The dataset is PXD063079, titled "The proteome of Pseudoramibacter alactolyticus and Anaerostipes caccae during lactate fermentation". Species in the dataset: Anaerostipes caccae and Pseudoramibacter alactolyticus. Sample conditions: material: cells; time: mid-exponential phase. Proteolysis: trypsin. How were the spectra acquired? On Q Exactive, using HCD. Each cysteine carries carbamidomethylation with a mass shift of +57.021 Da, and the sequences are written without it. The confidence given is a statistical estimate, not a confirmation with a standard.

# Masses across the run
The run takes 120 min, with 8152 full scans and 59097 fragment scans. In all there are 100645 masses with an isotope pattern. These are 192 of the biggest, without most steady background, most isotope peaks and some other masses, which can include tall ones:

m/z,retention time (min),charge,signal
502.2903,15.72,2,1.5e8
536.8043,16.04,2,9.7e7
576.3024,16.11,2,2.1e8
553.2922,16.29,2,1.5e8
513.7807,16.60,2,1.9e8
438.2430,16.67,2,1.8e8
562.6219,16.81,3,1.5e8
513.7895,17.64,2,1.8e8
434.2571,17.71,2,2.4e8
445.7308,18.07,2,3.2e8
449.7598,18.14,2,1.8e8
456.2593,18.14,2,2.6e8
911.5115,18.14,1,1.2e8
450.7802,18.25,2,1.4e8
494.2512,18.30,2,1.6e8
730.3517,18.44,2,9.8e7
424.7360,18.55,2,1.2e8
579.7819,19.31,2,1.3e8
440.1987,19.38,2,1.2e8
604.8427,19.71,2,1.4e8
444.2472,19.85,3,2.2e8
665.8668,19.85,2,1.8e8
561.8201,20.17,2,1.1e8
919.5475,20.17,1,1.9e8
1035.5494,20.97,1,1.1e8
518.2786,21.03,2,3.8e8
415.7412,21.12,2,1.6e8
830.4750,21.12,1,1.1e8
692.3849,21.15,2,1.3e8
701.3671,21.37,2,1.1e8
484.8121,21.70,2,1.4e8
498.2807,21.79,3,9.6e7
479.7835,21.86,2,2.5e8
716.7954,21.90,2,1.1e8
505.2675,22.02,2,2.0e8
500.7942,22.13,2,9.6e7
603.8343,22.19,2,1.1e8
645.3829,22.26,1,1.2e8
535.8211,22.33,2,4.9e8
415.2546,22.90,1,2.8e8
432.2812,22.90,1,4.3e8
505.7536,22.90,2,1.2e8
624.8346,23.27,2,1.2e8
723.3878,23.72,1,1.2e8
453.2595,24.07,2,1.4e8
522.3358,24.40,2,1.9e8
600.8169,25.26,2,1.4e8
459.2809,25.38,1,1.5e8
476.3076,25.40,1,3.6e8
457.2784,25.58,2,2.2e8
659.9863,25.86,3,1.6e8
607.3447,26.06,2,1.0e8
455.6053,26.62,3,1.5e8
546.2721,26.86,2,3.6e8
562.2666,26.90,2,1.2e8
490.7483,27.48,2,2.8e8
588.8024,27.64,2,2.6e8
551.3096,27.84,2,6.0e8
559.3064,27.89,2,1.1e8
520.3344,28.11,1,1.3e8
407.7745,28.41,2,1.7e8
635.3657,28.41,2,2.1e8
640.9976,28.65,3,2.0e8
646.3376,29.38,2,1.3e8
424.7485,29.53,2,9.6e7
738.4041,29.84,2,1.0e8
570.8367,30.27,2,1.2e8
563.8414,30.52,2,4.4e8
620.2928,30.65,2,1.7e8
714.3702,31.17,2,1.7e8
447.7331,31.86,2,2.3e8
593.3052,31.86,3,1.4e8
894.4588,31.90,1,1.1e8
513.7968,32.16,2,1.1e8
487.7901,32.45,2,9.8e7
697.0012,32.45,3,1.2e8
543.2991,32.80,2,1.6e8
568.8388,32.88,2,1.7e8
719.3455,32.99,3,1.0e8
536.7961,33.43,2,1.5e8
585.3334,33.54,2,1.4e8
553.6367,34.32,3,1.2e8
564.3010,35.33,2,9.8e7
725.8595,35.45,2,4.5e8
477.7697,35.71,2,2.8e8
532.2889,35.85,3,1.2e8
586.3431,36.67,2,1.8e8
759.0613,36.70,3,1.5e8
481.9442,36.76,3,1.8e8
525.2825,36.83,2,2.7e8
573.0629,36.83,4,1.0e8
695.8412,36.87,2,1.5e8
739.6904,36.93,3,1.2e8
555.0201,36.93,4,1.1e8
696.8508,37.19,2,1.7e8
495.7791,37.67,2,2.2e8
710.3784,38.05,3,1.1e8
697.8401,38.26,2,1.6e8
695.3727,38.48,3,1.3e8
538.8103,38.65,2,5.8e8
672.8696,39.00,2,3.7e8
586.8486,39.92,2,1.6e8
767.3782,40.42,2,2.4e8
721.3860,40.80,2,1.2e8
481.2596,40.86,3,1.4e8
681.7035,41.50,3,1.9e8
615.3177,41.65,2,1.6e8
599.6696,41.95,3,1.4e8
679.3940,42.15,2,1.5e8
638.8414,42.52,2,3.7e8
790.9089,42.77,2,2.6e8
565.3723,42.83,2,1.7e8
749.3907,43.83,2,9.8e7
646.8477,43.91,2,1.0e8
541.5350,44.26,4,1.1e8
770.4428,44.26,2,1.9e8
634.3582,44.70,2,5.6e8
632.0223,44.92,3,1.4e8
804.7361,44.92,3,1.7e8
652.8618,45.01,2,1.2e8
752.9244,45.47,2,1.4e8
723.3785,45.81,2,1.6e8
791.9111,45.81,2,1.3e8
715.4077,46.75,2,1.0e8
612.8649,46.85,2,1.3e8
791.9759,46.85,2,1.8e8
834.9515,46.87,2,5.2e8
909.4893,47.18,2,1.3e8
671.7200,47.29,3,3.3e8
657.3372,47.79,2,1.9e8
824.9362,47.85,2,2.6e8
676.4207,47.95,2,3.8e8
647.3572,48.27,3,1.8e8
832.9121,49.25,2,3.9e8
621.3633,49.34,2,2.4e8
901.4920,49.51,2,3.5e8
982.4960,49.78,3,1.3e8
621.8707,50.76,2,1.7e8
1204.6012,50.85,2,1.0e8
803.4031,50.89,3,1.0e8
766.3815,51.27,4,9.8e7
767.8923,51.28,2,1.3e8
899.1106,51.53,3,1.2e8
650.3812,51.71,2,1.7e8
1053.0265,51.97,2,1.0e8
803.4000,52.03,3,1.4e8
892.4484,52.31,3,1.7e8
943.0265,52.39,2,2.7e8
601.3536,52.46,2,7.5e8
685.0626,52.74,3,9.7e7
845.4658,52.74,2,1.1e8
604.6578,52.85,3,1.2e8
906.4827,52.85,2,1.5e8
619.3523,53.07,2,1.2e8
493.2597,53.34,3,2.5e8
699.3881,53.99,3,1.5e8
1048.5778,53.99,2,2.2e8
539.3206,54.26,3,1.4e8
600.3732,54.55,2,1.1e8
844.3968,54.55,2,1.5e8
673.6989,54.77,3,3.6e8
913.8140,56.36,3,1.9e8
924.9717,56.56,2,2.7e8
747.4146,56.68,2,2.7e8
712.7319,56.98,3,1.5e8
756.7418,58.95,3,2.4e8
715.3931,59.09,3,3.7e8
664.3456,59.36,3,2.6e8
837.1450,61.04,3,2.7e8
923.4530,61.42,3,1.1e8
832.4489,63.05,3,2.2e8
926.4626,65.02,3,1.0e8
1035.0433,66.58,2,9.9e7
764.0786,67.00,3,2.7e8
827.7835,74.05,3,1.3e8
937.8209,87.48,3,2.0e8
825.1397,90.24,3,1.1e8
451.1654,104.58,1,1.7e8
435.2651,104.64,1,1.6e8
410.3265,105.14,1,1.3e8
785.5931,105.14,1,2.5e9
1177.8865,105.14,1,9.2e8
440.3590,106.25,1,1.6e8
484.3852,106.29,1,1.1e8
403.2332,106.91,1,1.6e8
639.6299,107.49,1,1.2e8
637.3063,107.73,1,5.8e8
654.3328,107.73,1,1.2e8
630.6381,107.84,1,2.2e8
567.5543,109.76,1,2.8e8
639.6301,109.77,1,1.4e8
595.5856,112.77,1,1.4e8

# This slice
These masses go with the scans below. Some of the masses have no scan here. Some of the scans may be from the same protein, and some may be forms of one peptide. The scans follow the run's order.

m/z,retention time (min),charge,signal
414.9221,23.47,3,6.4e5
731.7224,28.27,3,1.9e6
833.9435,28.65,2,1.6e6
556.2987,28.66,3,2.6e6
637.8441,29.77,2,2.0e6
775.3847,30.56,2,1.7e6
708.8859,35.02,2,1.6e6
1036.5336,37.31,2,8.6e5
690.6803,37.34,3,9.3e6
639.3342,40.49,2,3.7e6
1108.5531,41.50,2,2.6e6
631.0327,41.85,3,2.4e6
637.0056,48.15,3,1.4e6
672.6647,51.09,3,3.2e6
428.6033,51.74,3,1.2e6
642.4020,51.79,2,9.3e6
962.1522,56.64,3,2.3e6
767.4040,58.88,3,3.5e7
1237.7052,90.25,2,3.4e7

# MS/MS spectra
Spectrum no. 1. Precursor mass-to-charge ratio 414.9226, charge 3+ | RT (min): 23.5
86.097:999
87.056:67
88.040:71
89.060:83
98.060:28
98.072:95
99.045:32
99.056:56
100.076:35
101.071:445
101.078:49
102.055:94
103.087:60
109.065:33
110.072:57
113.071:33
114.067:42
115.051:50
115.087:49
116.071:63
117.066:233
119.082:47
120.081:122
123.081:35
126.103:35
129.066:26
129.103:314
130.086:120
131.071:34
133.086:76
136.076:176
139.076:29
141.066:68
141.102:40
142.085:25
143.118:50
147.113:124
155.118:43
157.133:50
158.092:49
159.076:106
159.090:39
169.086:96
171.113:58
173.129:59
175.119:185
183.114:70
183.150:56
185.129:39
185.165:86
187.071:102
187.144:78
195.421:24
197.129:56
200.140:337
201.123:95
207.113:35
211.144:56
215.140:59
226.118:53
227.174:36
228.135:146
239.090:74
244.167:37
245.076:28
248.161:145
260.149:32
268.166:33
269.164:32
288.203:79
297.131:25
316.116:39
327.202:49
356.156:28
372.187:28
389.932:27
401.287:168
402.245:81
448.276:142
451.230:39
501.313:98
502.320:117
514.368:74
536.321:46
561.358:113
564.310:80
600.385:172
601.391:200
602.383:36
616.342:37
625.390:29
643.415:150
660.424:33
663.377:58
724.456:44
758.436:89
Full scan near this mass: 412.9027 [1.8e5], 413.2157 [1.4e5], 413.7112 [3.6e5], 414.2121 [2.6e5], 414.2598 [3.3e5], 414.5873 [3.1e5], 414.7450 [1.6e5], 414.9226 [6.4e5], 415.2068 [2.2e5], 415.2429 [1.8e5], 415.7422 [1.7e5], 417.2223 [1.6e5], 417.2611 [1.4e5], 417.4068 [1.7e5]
Peptide candidates: unidentified

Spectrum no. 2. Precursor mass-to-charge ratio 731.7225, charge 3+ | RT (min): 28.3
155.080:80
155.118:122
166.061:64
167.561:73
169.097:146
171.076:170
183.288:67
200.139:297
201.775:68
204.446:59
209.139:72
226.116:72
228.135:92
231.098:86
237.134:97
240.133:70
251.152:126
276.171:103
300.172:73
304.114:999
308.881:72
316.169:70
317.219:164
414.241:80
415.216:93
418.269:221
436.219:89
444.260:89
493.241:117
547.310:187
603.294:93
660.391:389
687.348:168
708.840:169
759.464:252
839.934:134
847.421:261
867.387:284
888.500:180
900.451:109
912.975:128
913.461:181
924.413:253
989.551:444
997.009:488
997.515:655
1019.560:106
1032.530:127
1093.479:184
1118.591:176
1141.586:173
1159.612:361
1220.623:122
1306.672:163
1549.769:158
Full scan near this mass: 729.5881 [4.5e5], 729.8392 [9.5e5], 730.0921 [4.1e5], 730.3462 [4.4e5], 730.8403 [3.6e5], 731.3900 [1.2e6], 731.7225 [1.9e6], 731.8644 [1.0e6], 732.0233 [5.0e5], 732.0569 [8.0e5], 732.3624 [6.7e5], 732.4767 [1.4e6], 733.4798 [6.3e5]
Peptide candidates:
#1 KAPAFKDQSTETEVLETGIK isolated at M+1, very strong, 99%
Protein: ATP synthase subunit beta (atpD, B0MFM5, Anaerostipes caccae)
Matched peaks: 200.139 (b2), 240.133 (int APA), 316.169 (int PAF), 317.219 (y3), 418.269 (y4), 444.260 (int PAFK), 547.310 (y5), 660.391 (y6), 687.348 (int PAFKDQ), 708.840 (b13-17^2), 759.464 (y7), 888.500 (y8), 912.975 (y16^2), 989.551 (y9), 997.009 (y18^2), 997.515 (y18^2 iso1), 1032.530 (y19^2), 1118.591 (y10), 1306.672 (y12), 1549.769 (y14)

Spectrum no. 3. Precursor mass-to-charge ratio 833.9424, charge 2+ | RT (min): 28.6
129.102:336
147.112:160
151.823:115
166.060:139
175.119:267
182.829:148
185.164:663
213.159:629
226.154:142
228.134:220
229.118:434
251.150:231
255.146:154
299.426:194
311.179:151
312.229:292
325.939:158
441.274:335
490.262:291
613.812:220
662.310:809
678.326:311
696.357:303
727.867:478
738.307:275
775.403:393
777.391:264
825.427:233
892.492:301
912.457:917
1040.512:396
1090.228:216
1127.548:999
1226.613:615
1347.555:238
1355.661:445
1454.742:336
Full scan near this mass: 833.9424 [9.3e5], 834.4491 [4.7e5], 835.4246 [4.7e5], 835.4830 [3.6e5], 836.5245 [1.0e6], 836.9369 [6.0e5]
Peptide candidates:
#1 LVVEVSQHLGDDTVR, very strong, 99%
Protein: ATP synthase subunit beta (atpD, B0MFM5, Anaerostipes caccae)
Matched peaks: 175.119 (y1), 185.164 (a2), 213.159 (b2), 229.118 (int VE), 251.150 (int HL), 312.229 (b3), 441.274 (b4), 490.262 (y4), 613.812 (y11^2), 662.310 (y6), 678.326 (y12^2), 727.867 (y13^2), 775.403 (y7), 777.391 (y14^2), 825.427 (prec-17^2), 892.492 (b8), 912.457 (y8), 1040.512 (y9), 1127.548 (y10), 1226.613 (y11), 1355.661 (y12), 1454.742 (y13)

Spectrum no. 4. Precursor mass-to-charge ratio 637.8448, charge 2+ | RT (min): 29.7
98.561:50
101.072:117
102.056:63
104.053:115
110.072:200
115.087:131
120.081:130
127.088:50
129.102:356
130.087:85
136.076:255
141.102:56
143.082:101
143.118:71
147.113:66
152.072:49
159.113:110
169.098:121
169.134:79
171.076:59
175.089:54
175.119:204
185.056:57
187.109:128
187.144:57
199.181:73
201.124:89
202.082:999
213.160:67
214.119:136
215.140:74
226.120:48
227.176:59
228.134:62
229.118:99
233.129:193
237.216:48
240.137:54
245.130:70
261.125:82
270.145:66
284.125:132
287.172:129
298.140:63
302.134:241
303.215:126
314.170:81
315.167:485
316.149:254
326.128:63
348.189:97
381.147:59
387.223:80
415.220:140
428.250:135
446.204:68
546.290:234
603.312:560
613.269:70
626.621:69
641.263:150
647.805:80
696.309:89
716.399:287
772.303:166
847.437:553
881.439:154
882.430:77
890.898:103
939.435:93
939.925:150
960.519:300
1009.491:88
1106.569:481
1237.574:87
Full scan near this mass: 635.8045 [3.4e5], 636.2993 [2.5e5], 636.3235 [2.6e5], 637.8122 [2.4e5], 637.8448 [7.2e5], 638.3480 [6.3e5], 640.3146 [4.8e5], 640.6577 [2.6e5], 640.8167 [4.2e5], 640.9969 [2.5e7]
Peptide candidates:
#1 SNIIMLGPTGSGK, very strong, 99%
Protein: ATP-dependent Clp protease ATP-binding subunit ClpX (clpX, B0MBM1, Anaerostipes caccae)
Matched peaks: 104.053 (imm(M)), 129.102 (y1-18), 130.087 (y1-17), 147.113 (y1), 185.056 (b2-17), 187.109 (y2-17), 199.181 (int II-28), 202.082 (b2), 227.176 (int II), 228.134 (int NI), 245.130 (int IM), 287.172 (a3), 298.140 (b3-17), 315.167 (b3), 348.189 (y4), 415.220 (y9-18^2), 428.250 (b4), 546.290 (y6), 603.312 (y7), 716.399 (y8), 847.437 (y9), 960.519 (y10)

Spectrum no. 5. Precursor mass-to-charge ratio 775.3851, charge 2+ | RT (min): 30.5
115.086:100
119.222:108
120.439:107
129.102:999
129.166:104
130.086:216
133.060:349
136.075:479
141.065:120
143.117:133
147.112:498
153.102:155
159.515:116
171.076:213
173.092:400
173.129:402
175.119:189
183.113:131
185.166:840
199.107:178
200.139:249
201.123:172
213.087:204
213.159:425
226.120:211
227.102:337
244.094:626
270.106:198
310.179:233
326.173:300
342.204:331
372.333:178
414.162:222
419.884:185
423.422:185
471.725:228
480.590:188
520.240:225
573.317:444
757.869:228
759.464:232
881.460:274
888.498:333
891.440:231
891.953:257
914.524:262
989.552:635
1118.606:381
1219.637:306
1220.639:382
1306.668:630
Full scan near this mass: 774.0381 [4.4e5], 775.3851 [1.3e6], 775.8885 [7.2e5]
Peptide candidates:
#1 DQSTETEVLETGIK, very strong, 99%
Protein: ATP synthase subunit beta (atpD, B0MFM5, Anaerostipes caccae)
Matched peaks: 129.102 (y1-18), 130.086 (y1-17), 147.112 (y1), 244.094 (b2), 342.204 (int EVL), 414.162 (b4-18), 759.464 (y7), 888.498 (y8), 989.552 (y9), 1118.606 (y10), 1219.637 (y11), 1220.639 (y11 iso1), 1306.668 (y12)

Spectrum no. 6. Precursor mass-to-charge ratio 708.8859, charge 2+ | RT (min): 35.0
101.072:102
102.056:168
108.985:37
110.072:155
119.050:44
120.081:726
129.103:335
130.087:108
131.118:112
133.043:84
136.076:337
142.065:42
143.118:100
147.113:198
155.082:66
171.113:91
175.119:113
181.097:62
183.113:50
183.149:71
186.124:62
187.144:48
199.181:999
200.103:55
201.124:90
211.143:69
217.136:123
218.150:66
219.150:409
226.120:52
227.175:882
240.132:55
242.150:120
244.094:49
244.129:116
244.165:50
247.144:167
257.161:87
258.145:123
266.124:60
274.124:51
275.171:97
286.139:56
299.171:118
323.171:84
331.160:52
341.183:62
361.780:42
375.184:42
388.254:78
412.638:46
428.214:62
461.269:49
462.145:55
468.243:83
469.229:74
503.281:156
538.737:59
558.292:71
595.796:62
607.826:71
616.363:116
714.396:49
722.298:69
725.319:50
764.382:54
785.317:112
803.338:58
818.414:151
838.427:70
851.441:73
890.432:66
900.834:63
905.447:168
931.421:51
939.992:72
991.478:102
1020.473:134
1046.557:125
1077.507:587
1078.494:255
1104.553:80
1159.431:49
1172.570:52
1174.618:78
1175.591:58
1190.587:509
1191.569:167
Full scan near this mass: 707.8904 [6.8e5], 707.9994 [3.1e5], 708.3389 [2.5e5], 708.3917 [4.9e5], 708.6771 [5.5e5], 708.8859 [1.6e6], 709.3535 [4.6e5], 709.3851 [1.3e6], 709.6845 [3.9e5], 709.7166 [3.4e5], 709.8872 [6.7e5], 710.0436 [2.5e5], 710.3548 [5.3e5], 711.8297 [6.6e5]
Peptide candidates:
#1 ILLGDSSDIDLQK, very strong, 99%
Protein: ATP-dependent Clp protease ATP-binding subunit ClpX (clpX, B0MBM1, Anaerostipes caccae)
Matched peaks: 101.072 (imm(Q)), 129.103 (y1-18), 130.087 (y1-17), 147.113 (y1), 199.181 (a2), 227.175 (b2), 257.161 (y2-18), 258.145 (y2-17), 275.171 (y2), 286.139 (int LGD), 388.254 (y3), 503.281 (y4), 595.796 (y11^2), 616.363 (y5), 818.414 (y7), 905.447 (y8), 1020.473 (y9), 1077.507 (y10), 1172.570 (y11-18), 1190.587 (y11)

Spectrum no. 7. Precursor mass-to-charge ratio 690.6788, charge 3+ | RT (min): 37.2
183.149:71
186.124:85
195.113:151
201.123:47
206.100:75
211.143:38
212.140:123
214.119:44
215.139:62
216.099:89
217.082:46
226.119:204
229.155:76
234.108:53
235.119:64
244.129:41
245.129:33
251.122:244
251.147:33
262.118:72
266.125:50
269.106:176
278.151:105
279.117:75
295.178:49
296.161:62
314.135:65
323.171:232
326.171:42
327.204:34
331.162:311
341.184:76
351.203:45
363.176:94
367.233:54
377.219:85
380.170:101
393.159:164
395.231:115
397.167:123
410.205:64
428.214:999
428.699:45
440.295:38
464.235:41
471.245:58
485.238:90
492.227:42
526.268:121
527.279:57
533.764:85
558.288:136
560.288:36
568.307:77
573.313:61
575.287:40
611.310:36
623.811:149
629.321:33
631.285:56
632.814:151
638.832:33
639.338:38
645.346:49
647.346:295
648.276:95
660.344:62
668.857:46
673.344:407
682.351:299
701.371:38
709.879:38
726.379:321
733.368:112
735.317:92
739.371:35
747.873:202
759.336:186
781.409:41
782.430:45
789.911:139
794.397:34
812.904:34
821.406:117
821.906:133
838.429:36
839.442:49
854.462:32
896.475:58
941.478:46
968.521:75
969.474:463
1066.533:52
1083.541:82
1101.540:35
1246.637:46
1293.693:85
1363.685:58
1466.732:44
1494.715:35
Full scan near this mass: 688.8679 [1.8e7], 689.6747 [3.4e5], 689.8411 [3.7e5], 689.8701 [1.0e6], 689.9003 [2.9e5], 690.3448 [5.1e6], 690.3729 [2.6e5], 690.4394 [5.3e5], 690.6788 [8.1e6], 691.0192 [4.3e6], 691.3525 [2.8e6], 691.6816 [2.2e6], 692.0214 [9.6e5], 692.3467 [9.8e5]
Peptide candidates:
#1 MFNVLGDPIDNKPAPENAK, strong, 90%
Protein: ATP synthase subunit beta (atpD, B0MFM5, Anaerostipes caccae)
Matched peaks: 201.123 (y2-17), 251.122 (a2), 279.117 (b2), 326.171 (int DPI), 327.204 (int NVL), 393.159 (b3), 464.235 (a4), 492.227 (b4), 533.764 (y10-17^2), 558.288 (y5), 568.307 (int PIDNK), 611.310 (y6-18), 629.321 (y6), 638.832 (y12-17^2), 639.338 (y12-17^2 iso1), 647.346 (y12^2), 726.379 (y7), 733.368 (y14^2), 747.873 (b14-18^2), 781.409 (y15-17^2), 789.911 (y15^2), 839.442 (y16^2), 854.462 (y8), 896.475 (y17^2), 968.521 (y9), 969.474 (b9-18), 1066.533 (y10-17), 1083.541 (y10), 1293.693 (y12)

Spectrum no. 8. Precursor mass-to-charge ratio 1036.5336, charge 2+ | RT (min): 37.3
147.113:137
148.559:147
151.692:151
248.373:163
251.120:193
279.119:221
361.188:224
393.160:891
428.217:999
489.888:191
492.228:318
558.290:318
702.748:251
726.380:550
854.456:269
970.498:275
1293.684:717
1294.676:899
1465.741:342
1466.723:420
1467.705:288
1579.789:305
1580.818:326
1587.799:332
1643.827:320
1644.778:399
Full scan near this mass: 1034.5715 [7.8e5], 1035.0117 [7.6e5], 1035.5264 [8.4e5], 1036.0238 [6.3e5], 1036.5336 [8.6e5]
Peptide candidates:
#1 MFNVLGDPIDN(deam)KPAPENAK isolated at M+1, weak, 50%
#2 MFNVLGDPIDNKPAPENAK isolated at M+2, weak, 40%
Protein: ATP synthase subunit beta (atpD, B0MFM5, Anaerostipes caccae)
Matched peaks, taking the likeliest candidate: 147.113 (y1), 251.120 (a2), 279.119 (b2), 361.188 (int FNV), 393.160 (b3), 492.228 (b4), 558.290 (y5), 726.380 (y7), 854.456 (y8), 970.498 (y18^2), 1294.676 (y12), 1466.723 (y14), 1579.789 (y15)

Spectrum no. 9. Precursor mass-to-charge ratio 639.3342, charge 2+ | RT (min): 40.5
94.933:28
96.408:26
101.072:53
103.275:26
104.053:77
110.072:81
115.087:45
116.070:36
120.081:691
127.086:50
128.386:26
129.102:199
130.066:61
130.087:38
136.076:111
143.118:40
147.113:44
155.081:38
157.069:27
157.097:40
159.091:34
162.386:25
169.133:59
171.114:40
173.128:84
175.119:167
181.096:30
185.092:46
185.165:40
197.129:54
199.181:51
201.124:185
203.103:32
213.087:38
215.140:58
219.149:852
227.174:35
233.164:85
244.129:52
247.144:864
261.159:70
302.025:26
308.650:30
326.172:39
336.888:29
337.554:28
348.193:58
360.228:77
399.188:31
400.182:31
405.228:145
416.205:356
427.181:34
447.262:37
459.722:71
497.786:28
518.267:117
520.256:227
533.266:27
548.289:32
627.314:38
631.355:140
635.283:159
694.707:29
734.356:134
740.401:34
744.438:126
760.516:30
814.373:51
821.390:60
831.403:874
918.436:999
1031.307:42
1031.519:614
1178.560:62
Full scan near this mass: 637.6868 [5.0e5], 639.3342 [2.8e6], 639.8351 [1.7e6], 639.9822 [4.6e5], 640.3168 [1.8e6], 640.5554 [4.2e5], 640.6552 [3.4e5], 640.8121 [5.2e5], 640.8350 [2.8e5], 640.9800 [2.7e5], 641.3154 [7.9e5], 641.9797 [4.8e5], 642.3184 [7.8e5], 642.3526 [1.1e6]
Peptide candidates:
#1 VFISPVDDVMR, very strong, 99%
Protein: Nitrogen regulatory protein P-II (ANACAC_00556, B0MAI1, Anaerostipes caccae)
Matched peaks: 104.053 (imm(M)), 120.081 (imm(F)), 157.097 (int SP-28), 169.133 (int PV-28), 173.128 (int IS-28), 175.119 (y1), 185.092 (int SP), 197.129 (int PV), 201.124 (int IS), 219.149 (a2), 233.164 (int FI-28), 247.144 (b2), 261.159 (int FI), 348.193 (int FIS), 360.228 (b3), 399.188 (int SPVD), 405.228 (y3), 416.205 (y7^2), 427.181 (int PVDD), 447.262 (b4), 459.722 (y8^2), 520.256 (y4), 635.283 (y5), 734.356 (y6), 740.401 (b7-18), 814.373 (y7-17), 831.403 (y7), 918.436 (y8), 1031.519 (y9)
Likely also present: AAADAM(ox)QDGDVILLQNTR, charge 3, m/z 639.98; its peaks: 400.182 (b5), 518.267 (y4), 631.355 (y5), 744.438 (y6)

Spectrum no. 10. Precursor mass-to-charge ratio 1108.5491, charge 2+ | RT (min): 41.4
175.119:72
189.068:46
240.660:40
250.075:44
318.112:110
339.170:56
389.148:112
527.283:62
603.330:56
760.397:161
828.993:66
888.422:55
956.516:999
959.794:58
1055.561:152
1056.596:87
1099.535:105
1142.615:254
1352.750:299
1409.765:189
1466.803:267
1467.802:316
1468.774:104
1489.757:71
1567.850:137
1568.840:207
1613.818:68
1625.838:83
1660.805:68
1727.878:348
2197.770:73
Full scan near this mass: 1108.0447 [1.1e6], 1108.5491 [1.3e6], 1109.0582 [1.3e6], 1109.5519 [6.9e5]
Peptide candidates:
#1 GMEAVCTGGPISVPVGEQTLGR isolated at M+1, very strong, 99%
Protein: ATP synthase subunit beta (atpD, B0MFM5, Anaerostipes caccae)
Matched peaks: 175.119 (y1), 189.068 (b2), 318.112 (b3), 389.148 (b4), 760.397 (y7), 956.516 (y9), 1099.535 (prec-17^2), 1142.615 (y11), 1352.750 (y13), 1409.765 (y14), 1466.803 (y15), 1467.802 (y15 iso1), 1567.850 (y16), 1568.840 (y16 iso1), 1727.878 (y17)

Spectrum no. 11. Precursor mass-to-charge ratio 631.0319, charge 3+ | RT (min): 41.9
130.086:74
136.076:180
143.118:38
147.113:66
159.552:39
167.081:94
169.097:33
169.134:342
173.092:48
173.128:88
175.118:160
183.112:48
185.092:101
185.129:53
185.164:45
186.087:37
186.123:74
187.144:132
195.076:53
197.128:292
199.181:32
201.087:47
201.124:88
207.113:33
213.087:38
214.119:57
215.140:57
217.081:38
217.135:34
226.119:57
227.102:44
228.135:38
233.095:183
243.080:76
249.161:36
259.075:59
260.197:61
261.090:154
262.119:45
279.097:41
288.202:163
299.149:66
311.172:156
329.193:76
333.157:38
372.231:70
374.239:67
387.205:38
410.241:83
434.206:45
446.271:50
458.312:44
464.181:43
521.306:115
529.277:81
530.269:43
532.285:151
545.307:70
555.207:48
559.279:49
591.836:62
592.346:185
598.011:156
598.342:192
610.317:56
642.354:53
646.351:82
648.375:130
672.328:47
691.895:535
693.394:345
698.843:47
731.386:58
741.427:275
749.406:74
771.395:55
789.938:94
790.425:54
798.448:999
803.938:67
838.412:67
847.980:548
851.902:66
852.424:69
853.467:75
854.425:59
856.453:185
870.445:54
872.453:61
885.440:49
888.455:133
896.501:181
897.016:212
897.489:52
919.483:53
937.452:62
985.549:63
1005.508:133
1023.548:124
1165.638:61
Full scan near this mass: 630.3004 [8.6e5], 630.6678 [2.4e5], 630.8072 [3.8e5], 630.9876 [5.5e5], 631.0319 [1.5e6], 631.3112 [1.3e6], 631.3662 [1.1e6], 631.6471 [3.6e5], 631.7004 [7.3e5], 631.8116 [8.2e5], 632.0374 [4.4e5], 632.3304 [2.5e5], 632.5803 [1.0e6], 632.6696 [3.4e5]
Peptide candidates:
#1 VPVNVSLNPLDREALVR, very strong, 99%
Protein: ATP-dependent Clp protease ATP-binding subunit ClpX (clpX, B0MBM1, Anaerostipes caccae)
Matched peaks: 169.134 (a2), 175.118 (y1), 197.128 (b2), 311.172 (int PVN), 372.231 (y6^2), 410.241 (b4), 458.312 (y4), 591.836 (y10^2), 598.011 (y16^3), 598.342 (y16^3 iso1), 648.375 (y11^2), 691.895 (y12^2), 741.427 (y13^2), 789.938 (y14-17^2), 798.448 (y14^2), 847.980 (y15^2), 896.501 (y16^2), 1165.638 (y10-17)

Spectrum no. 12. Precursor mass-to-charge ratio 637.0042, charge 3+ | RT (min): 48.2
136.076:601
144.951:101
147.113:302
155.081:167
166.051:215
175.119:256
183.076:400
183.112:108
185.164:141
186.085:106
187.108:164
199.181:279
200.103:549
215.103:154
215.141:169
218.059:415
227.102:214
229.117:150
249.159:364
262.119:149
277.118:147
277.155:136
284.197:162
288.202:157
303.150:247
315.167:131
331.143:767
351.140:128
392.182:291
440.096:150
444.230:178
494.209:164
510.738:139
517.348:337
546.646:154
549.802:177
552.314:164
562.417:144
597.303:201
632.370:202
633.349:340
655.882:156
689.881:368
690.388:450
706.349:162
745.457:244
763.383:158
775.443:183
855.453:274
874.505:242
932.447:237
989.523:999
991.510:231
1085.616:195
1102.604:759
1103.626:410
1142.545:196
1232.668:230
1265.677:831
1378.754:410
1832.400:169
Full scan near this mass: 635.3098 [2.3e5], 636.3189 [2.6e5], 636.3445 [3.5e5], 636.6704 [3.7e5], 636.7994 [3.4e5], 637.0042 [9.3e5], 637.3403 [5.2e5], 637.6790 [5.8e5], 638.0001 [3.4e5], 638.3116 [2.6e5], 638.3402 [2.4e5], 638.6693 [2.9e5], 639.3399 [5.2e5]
Peptide candidates:
#1 AQCGIIYIDEIDKITR isolated at M+1, very strong, 99%
Protein: ATP-dependent Clp protease ATP-binding subunit ClpX (clpX, B0MBM1, Anaerostipes caccae)
Matched peaks: 136.076 (imm(Y)), 175.119 (y1), 183.076 (b2-17), 200.103 (b2), 284.197 (int GII), 331.143 (int CGI), 392.182 (int YID), 444.230 (int CGII), 517.348 (y4), 632.370 (y5), 633.349 (y10^2), 689.881 (y11^2), 690.388 (y11^2 iso1), 745.457 (y6), 874.505 (y7), 989.523 (y8), 1102.604 (y9), 1265.677 (y10), 1378.754 (y11)

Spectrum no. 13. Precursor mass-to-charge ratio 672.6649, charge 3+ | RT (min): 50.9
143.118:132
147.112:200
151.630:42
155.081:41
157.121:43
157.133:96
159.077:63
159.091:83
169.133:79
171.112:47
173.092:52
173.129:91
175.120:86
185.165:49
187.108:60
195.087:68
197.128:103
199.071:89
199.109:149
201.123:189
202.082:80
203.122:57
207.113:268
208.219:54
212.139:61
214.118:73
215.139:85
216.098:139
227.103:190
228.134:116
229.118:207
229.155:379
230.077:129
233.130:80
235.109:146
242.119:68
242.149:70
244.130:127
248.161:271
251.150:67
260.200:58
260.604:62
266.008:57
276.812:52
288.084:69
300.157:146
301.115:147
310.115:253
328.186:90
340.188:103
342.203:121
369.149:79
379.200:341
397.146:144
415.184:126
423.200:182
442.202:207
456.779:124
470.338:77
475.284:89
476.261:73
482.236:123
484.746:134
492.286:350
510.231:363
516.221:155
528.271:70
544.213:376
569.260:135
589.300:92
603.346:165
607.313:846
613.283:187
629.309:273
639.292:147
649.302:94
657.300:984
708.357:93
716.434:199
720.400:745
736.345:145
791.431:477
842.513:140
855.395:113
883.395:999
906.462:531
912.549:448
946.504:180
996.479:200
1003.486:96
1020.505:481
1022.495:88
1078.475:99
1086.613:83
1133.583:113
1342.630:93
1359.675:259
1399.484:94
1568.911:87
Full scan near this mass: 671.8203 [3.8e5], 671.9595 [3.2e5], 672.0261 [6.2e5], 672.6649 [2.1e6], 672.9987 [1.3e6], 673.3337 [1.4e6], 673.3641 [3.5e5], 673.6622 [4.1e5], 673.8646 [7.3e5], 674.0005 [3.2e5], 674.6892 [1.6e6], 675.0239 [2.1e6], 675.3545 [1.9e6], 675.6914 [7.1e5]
Peptide candidates:
#1 FSDGHLPEINDAIDIMTK, very strong, 99%
Protein: ATP synthase subunit beta (atpD, B0MFM5, Anaerostipes caccae)
Matched peaks: 147.112 (y1), 195.087 (int GH), 199.109 (int PE-28), 201.123 (int ID-28), 202.082 (int ND-28), 207.113 (a2), 227.103 (int PE), 228.134 (int IN), 229.118 (int ID), 230.077 (int ND), 235.109 (b2), 248.161 (y2), 251.150 (int HL), 300.157 (int DAI), 301.115 (int NDA), 310.115 (int DGH), 340.188 (int LPE), 342.203 (int IDI), 379.200 (y3), 397.146 (int SDGH), 415.184 (int DAID), 423.200 (int DGHL), 442.202 (b8^2), 492.286 (y4), 516.221 (a5), 544.213 (b5), 569.260 (int PEIND), 589.300 (y5-18), 607.313 (y5), 613.283 (b11^2), 629.309 (a6), 639.292 (b6-18), 657.300 (b6), 720.400 (y6), 736.345 (b7-18), 791.431 (y7), 855.395 (a8), 883.395 (b8), 906.462 (y8), 996.479 (b9), 1003.486 (y9-17), 1020.505 (y9), 1133.583 (y10), 1359.675 (y12)

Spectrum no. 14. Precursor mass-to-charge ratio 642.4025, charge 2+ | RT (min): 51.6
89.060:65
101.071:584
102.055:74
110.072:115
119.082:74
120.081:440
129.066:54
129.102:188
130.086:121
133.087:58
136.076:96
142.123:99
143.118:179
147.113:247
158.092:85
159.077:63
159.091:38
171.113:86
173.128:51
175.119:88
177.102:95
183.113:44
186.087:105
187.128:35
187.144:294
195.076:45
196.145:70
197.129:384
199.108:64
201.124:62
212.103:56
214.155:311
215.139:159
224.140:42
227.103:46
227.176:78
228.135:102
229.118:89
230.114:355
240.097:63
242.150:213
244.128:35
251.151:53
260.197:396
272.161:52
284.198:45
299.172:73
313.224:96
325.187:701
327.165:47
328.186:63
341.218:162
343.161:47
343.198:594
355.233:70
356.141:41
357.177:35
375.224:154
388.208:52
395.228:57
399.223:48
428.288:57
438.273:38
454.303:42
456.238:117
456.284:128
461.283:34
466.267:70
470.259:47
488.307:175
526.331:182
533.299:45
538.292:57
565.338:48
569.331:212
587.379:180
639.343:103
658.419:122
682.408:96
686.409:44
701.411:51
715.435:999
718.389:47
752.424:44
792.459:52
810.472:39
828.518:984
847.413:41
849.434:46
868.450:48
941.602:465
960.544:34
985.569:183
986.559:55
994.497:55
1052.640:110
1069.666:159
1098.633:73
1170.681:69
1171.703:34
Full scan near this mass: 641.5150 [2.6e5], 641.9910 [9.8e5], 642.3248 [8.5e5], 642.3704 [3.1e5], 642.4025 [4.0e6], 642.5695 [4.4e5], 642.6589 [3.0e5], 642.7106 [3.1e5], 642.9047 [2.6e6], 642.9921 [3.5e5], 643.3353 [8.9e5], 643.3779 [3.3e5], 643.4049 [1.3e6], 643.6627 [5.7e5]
Peptide candidates:
#1 ITQIIGAVLDIK, very strong, 99%
Protein: ATP synthase subunit beta (atpD, B0MFM5, Anaerostipes caccae)
Matched peaks: 101.071 (imm(Q)), 129.066 (int GA), 129.102 (y1-18), 130.086 (y1-17), 143.118 (int IG-28), 147.113 (y1), 171.113 (int IG), 187.144 (a2), 197.129 (b2-18), 201.124 (int LD-28), 212.103 (int TQ-18), 214.155 (int QI-28), 215.139 (b2), 227.176 (int II), 228.135 (int GAV), 229.118 (int LD), 230.114 (int TQ), 242.150 (int QI), 260.197 (y2), 284.198 (int IIG), 325.187 (b3-18), 328.186 (int VLD), 341.218 (int IGAV), 343.198 (b3), 355.233 (int QII), 375.224 (y3), 399.223 (int AVLD), 428.288 (a4), 438.273 (b4-18), 456.284 (b4), 488.307 (y4), 526.331 (y10-18^2), 587.379 (y5), 658.419 (y6), 715.435 (y7), 828.518 (y8), 941.602 (y9), 1052.640 (y10-17), 1069.666 (y10)

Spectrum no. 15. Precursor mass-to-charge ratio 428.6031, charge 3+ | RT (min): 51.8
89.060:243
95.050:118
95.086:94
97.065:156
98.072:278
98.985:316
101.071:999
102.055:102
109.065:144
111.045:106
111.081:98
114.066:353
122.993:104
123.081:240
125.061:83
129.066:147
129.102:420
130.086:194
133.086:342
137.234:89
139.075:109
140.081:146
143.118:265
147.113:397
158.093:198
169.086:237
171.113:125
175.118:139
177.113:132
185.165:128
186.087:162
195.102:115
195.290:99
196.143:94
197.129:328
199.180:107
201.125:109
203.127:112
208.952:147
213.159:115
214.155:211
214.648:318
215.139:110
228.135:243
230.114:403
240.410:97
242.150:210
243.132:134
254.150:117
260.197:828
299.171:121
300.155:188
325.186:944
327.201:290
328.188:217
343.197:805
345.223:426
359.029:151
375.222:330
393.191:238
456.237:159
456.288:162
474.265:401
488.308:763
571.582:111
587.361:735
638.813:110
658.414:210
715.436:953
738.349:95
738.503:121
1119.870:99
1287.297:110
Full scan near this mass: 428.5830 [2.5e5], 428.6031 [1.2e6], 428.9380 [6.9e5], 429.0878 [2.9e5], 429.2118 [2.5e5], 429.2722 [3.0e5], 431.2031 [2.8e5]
The same neutral mass as scan 14, in a different charge state and at about the same time. Shared peaks include that scan's b2, b3, y1, y2, y3, y4, y6 and y7.
Peptide candidates:
#1 ITQIIGAVLDIK, very strong, 99%
Protein: ATP synthase subunit beta (atpD, B0MFM5, Anaerostipes caccae)
Matched peaks: 101.071 (imm(Q)), 129.102 (y1-18), 130.086 (y1-17), 147.113 (y1), 197.129 (b2-18), 215.139 (b2), 228.135 (int GAV), 242.150 (int IGA), 260.197 (y2), 325.186 (b3-18), 328.188 (int VLD), 343.197 (b3), 375.222 (y3), 488.308 (y4), 658.414 (y6), 715.436 (y7)

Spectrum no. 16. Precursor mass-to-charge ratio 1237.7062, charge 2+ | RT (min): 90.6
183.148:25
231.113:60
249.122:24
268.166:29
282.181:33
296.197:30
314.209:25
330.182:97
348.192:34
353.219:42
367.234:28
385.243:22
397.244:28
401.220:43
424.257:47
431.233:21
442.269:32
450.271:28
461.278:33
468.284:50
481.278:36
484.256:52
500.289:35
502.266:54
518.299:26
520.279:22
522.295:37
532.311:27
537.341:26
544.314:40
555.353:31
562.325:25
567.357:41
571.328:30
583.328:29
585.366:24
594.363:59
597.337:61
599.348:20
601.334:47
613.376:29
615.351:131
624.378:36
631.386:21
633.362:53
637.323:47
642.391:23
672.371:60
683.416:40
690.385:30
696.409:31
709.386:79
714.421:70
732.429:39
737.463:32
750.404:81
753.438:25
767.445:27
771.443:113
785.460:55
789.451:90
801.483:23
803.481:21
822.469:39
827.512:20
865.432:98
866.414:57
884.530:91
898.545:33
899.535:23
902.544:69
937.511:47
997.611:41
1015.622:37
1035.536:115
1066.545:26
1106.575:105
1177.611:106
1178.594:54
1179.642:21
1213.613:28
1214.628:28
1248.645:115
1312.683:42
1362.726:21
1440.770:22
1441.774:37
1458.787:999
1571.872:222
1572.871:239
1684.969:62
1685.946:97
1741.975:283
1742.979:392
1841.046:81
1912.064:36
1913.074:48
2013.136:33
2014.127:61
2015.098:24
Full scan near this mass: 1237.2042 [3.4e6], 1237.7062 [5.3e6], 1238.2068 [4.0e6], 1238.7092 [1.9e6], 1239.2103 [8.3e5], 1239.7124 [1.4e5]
Peptide candidates: unidentified

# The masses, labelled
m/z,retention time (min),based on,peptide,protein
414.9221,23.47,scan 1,unassigned,-
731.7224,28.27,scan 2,KAPAFKDQSTETEVLETGIK isolated at M+1,atpD
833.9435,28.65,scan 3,LVVEVSQHLGDDTVR,atpD
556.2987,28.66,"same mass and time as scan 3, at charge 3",LVVEVSQHLGDDTVR,atpD
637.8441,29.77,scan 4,SNIIMLGPTGSGK,clpX
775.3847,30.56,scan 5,DQSTETEVLETGIK,atpD
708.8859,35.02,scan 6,ILLGDSSDIDLQK,clpX
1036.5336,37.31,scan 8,MFNVLGDPIDN(deam)KPAPENAK isolated at M+1 (uncertain),atpD
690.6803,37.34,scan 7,MFNVLGDPIDNKPAPENAK,atpD
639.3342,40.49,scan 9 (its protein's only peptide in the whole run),VFISPVDDVMR,Nitrogen regulatory protein P-II (B0MAI1) (rests on one peptide)
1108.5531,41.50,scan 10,GMEAVCTGGPISVPVGEQTLGR isolated at M+1,atpD
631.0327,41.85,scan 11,VPVNVSLNPLDREALVR,clpX
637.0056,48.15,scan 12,AQCGIIYIDEIDKITR isolated at M+1,clpX
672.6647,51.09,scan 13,FSDGHLPEINDAIDIMTK,atpD
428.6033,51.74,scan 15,ITQIIGAVLDIK,atpD
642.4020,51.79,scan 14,ITQIIGAVLDIK,atpD
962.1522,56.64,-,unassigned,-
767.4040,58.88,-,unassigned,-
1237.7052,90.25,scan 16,unassigned,-

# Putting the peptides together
- Scans 2, 3, 5, 7, 8, 10, 13, 14 and 15: 7 peptides of ATP synthase subunit beta (atpD, B0MFM5, Anaerostipes caccae). These scans cover residues 9-38, 43-57, 70-110 and 117-136 of its 465 residues.
- Scans 4, 6, 11 and 12: 4 peptides of ATP-dependent Clp protease ATP-binding subunit ClpX (clpX, B0MBM1, Anaerostipes caccae). These scans cover residues 99-124, 175-190 and 305-321 of its 433 residues.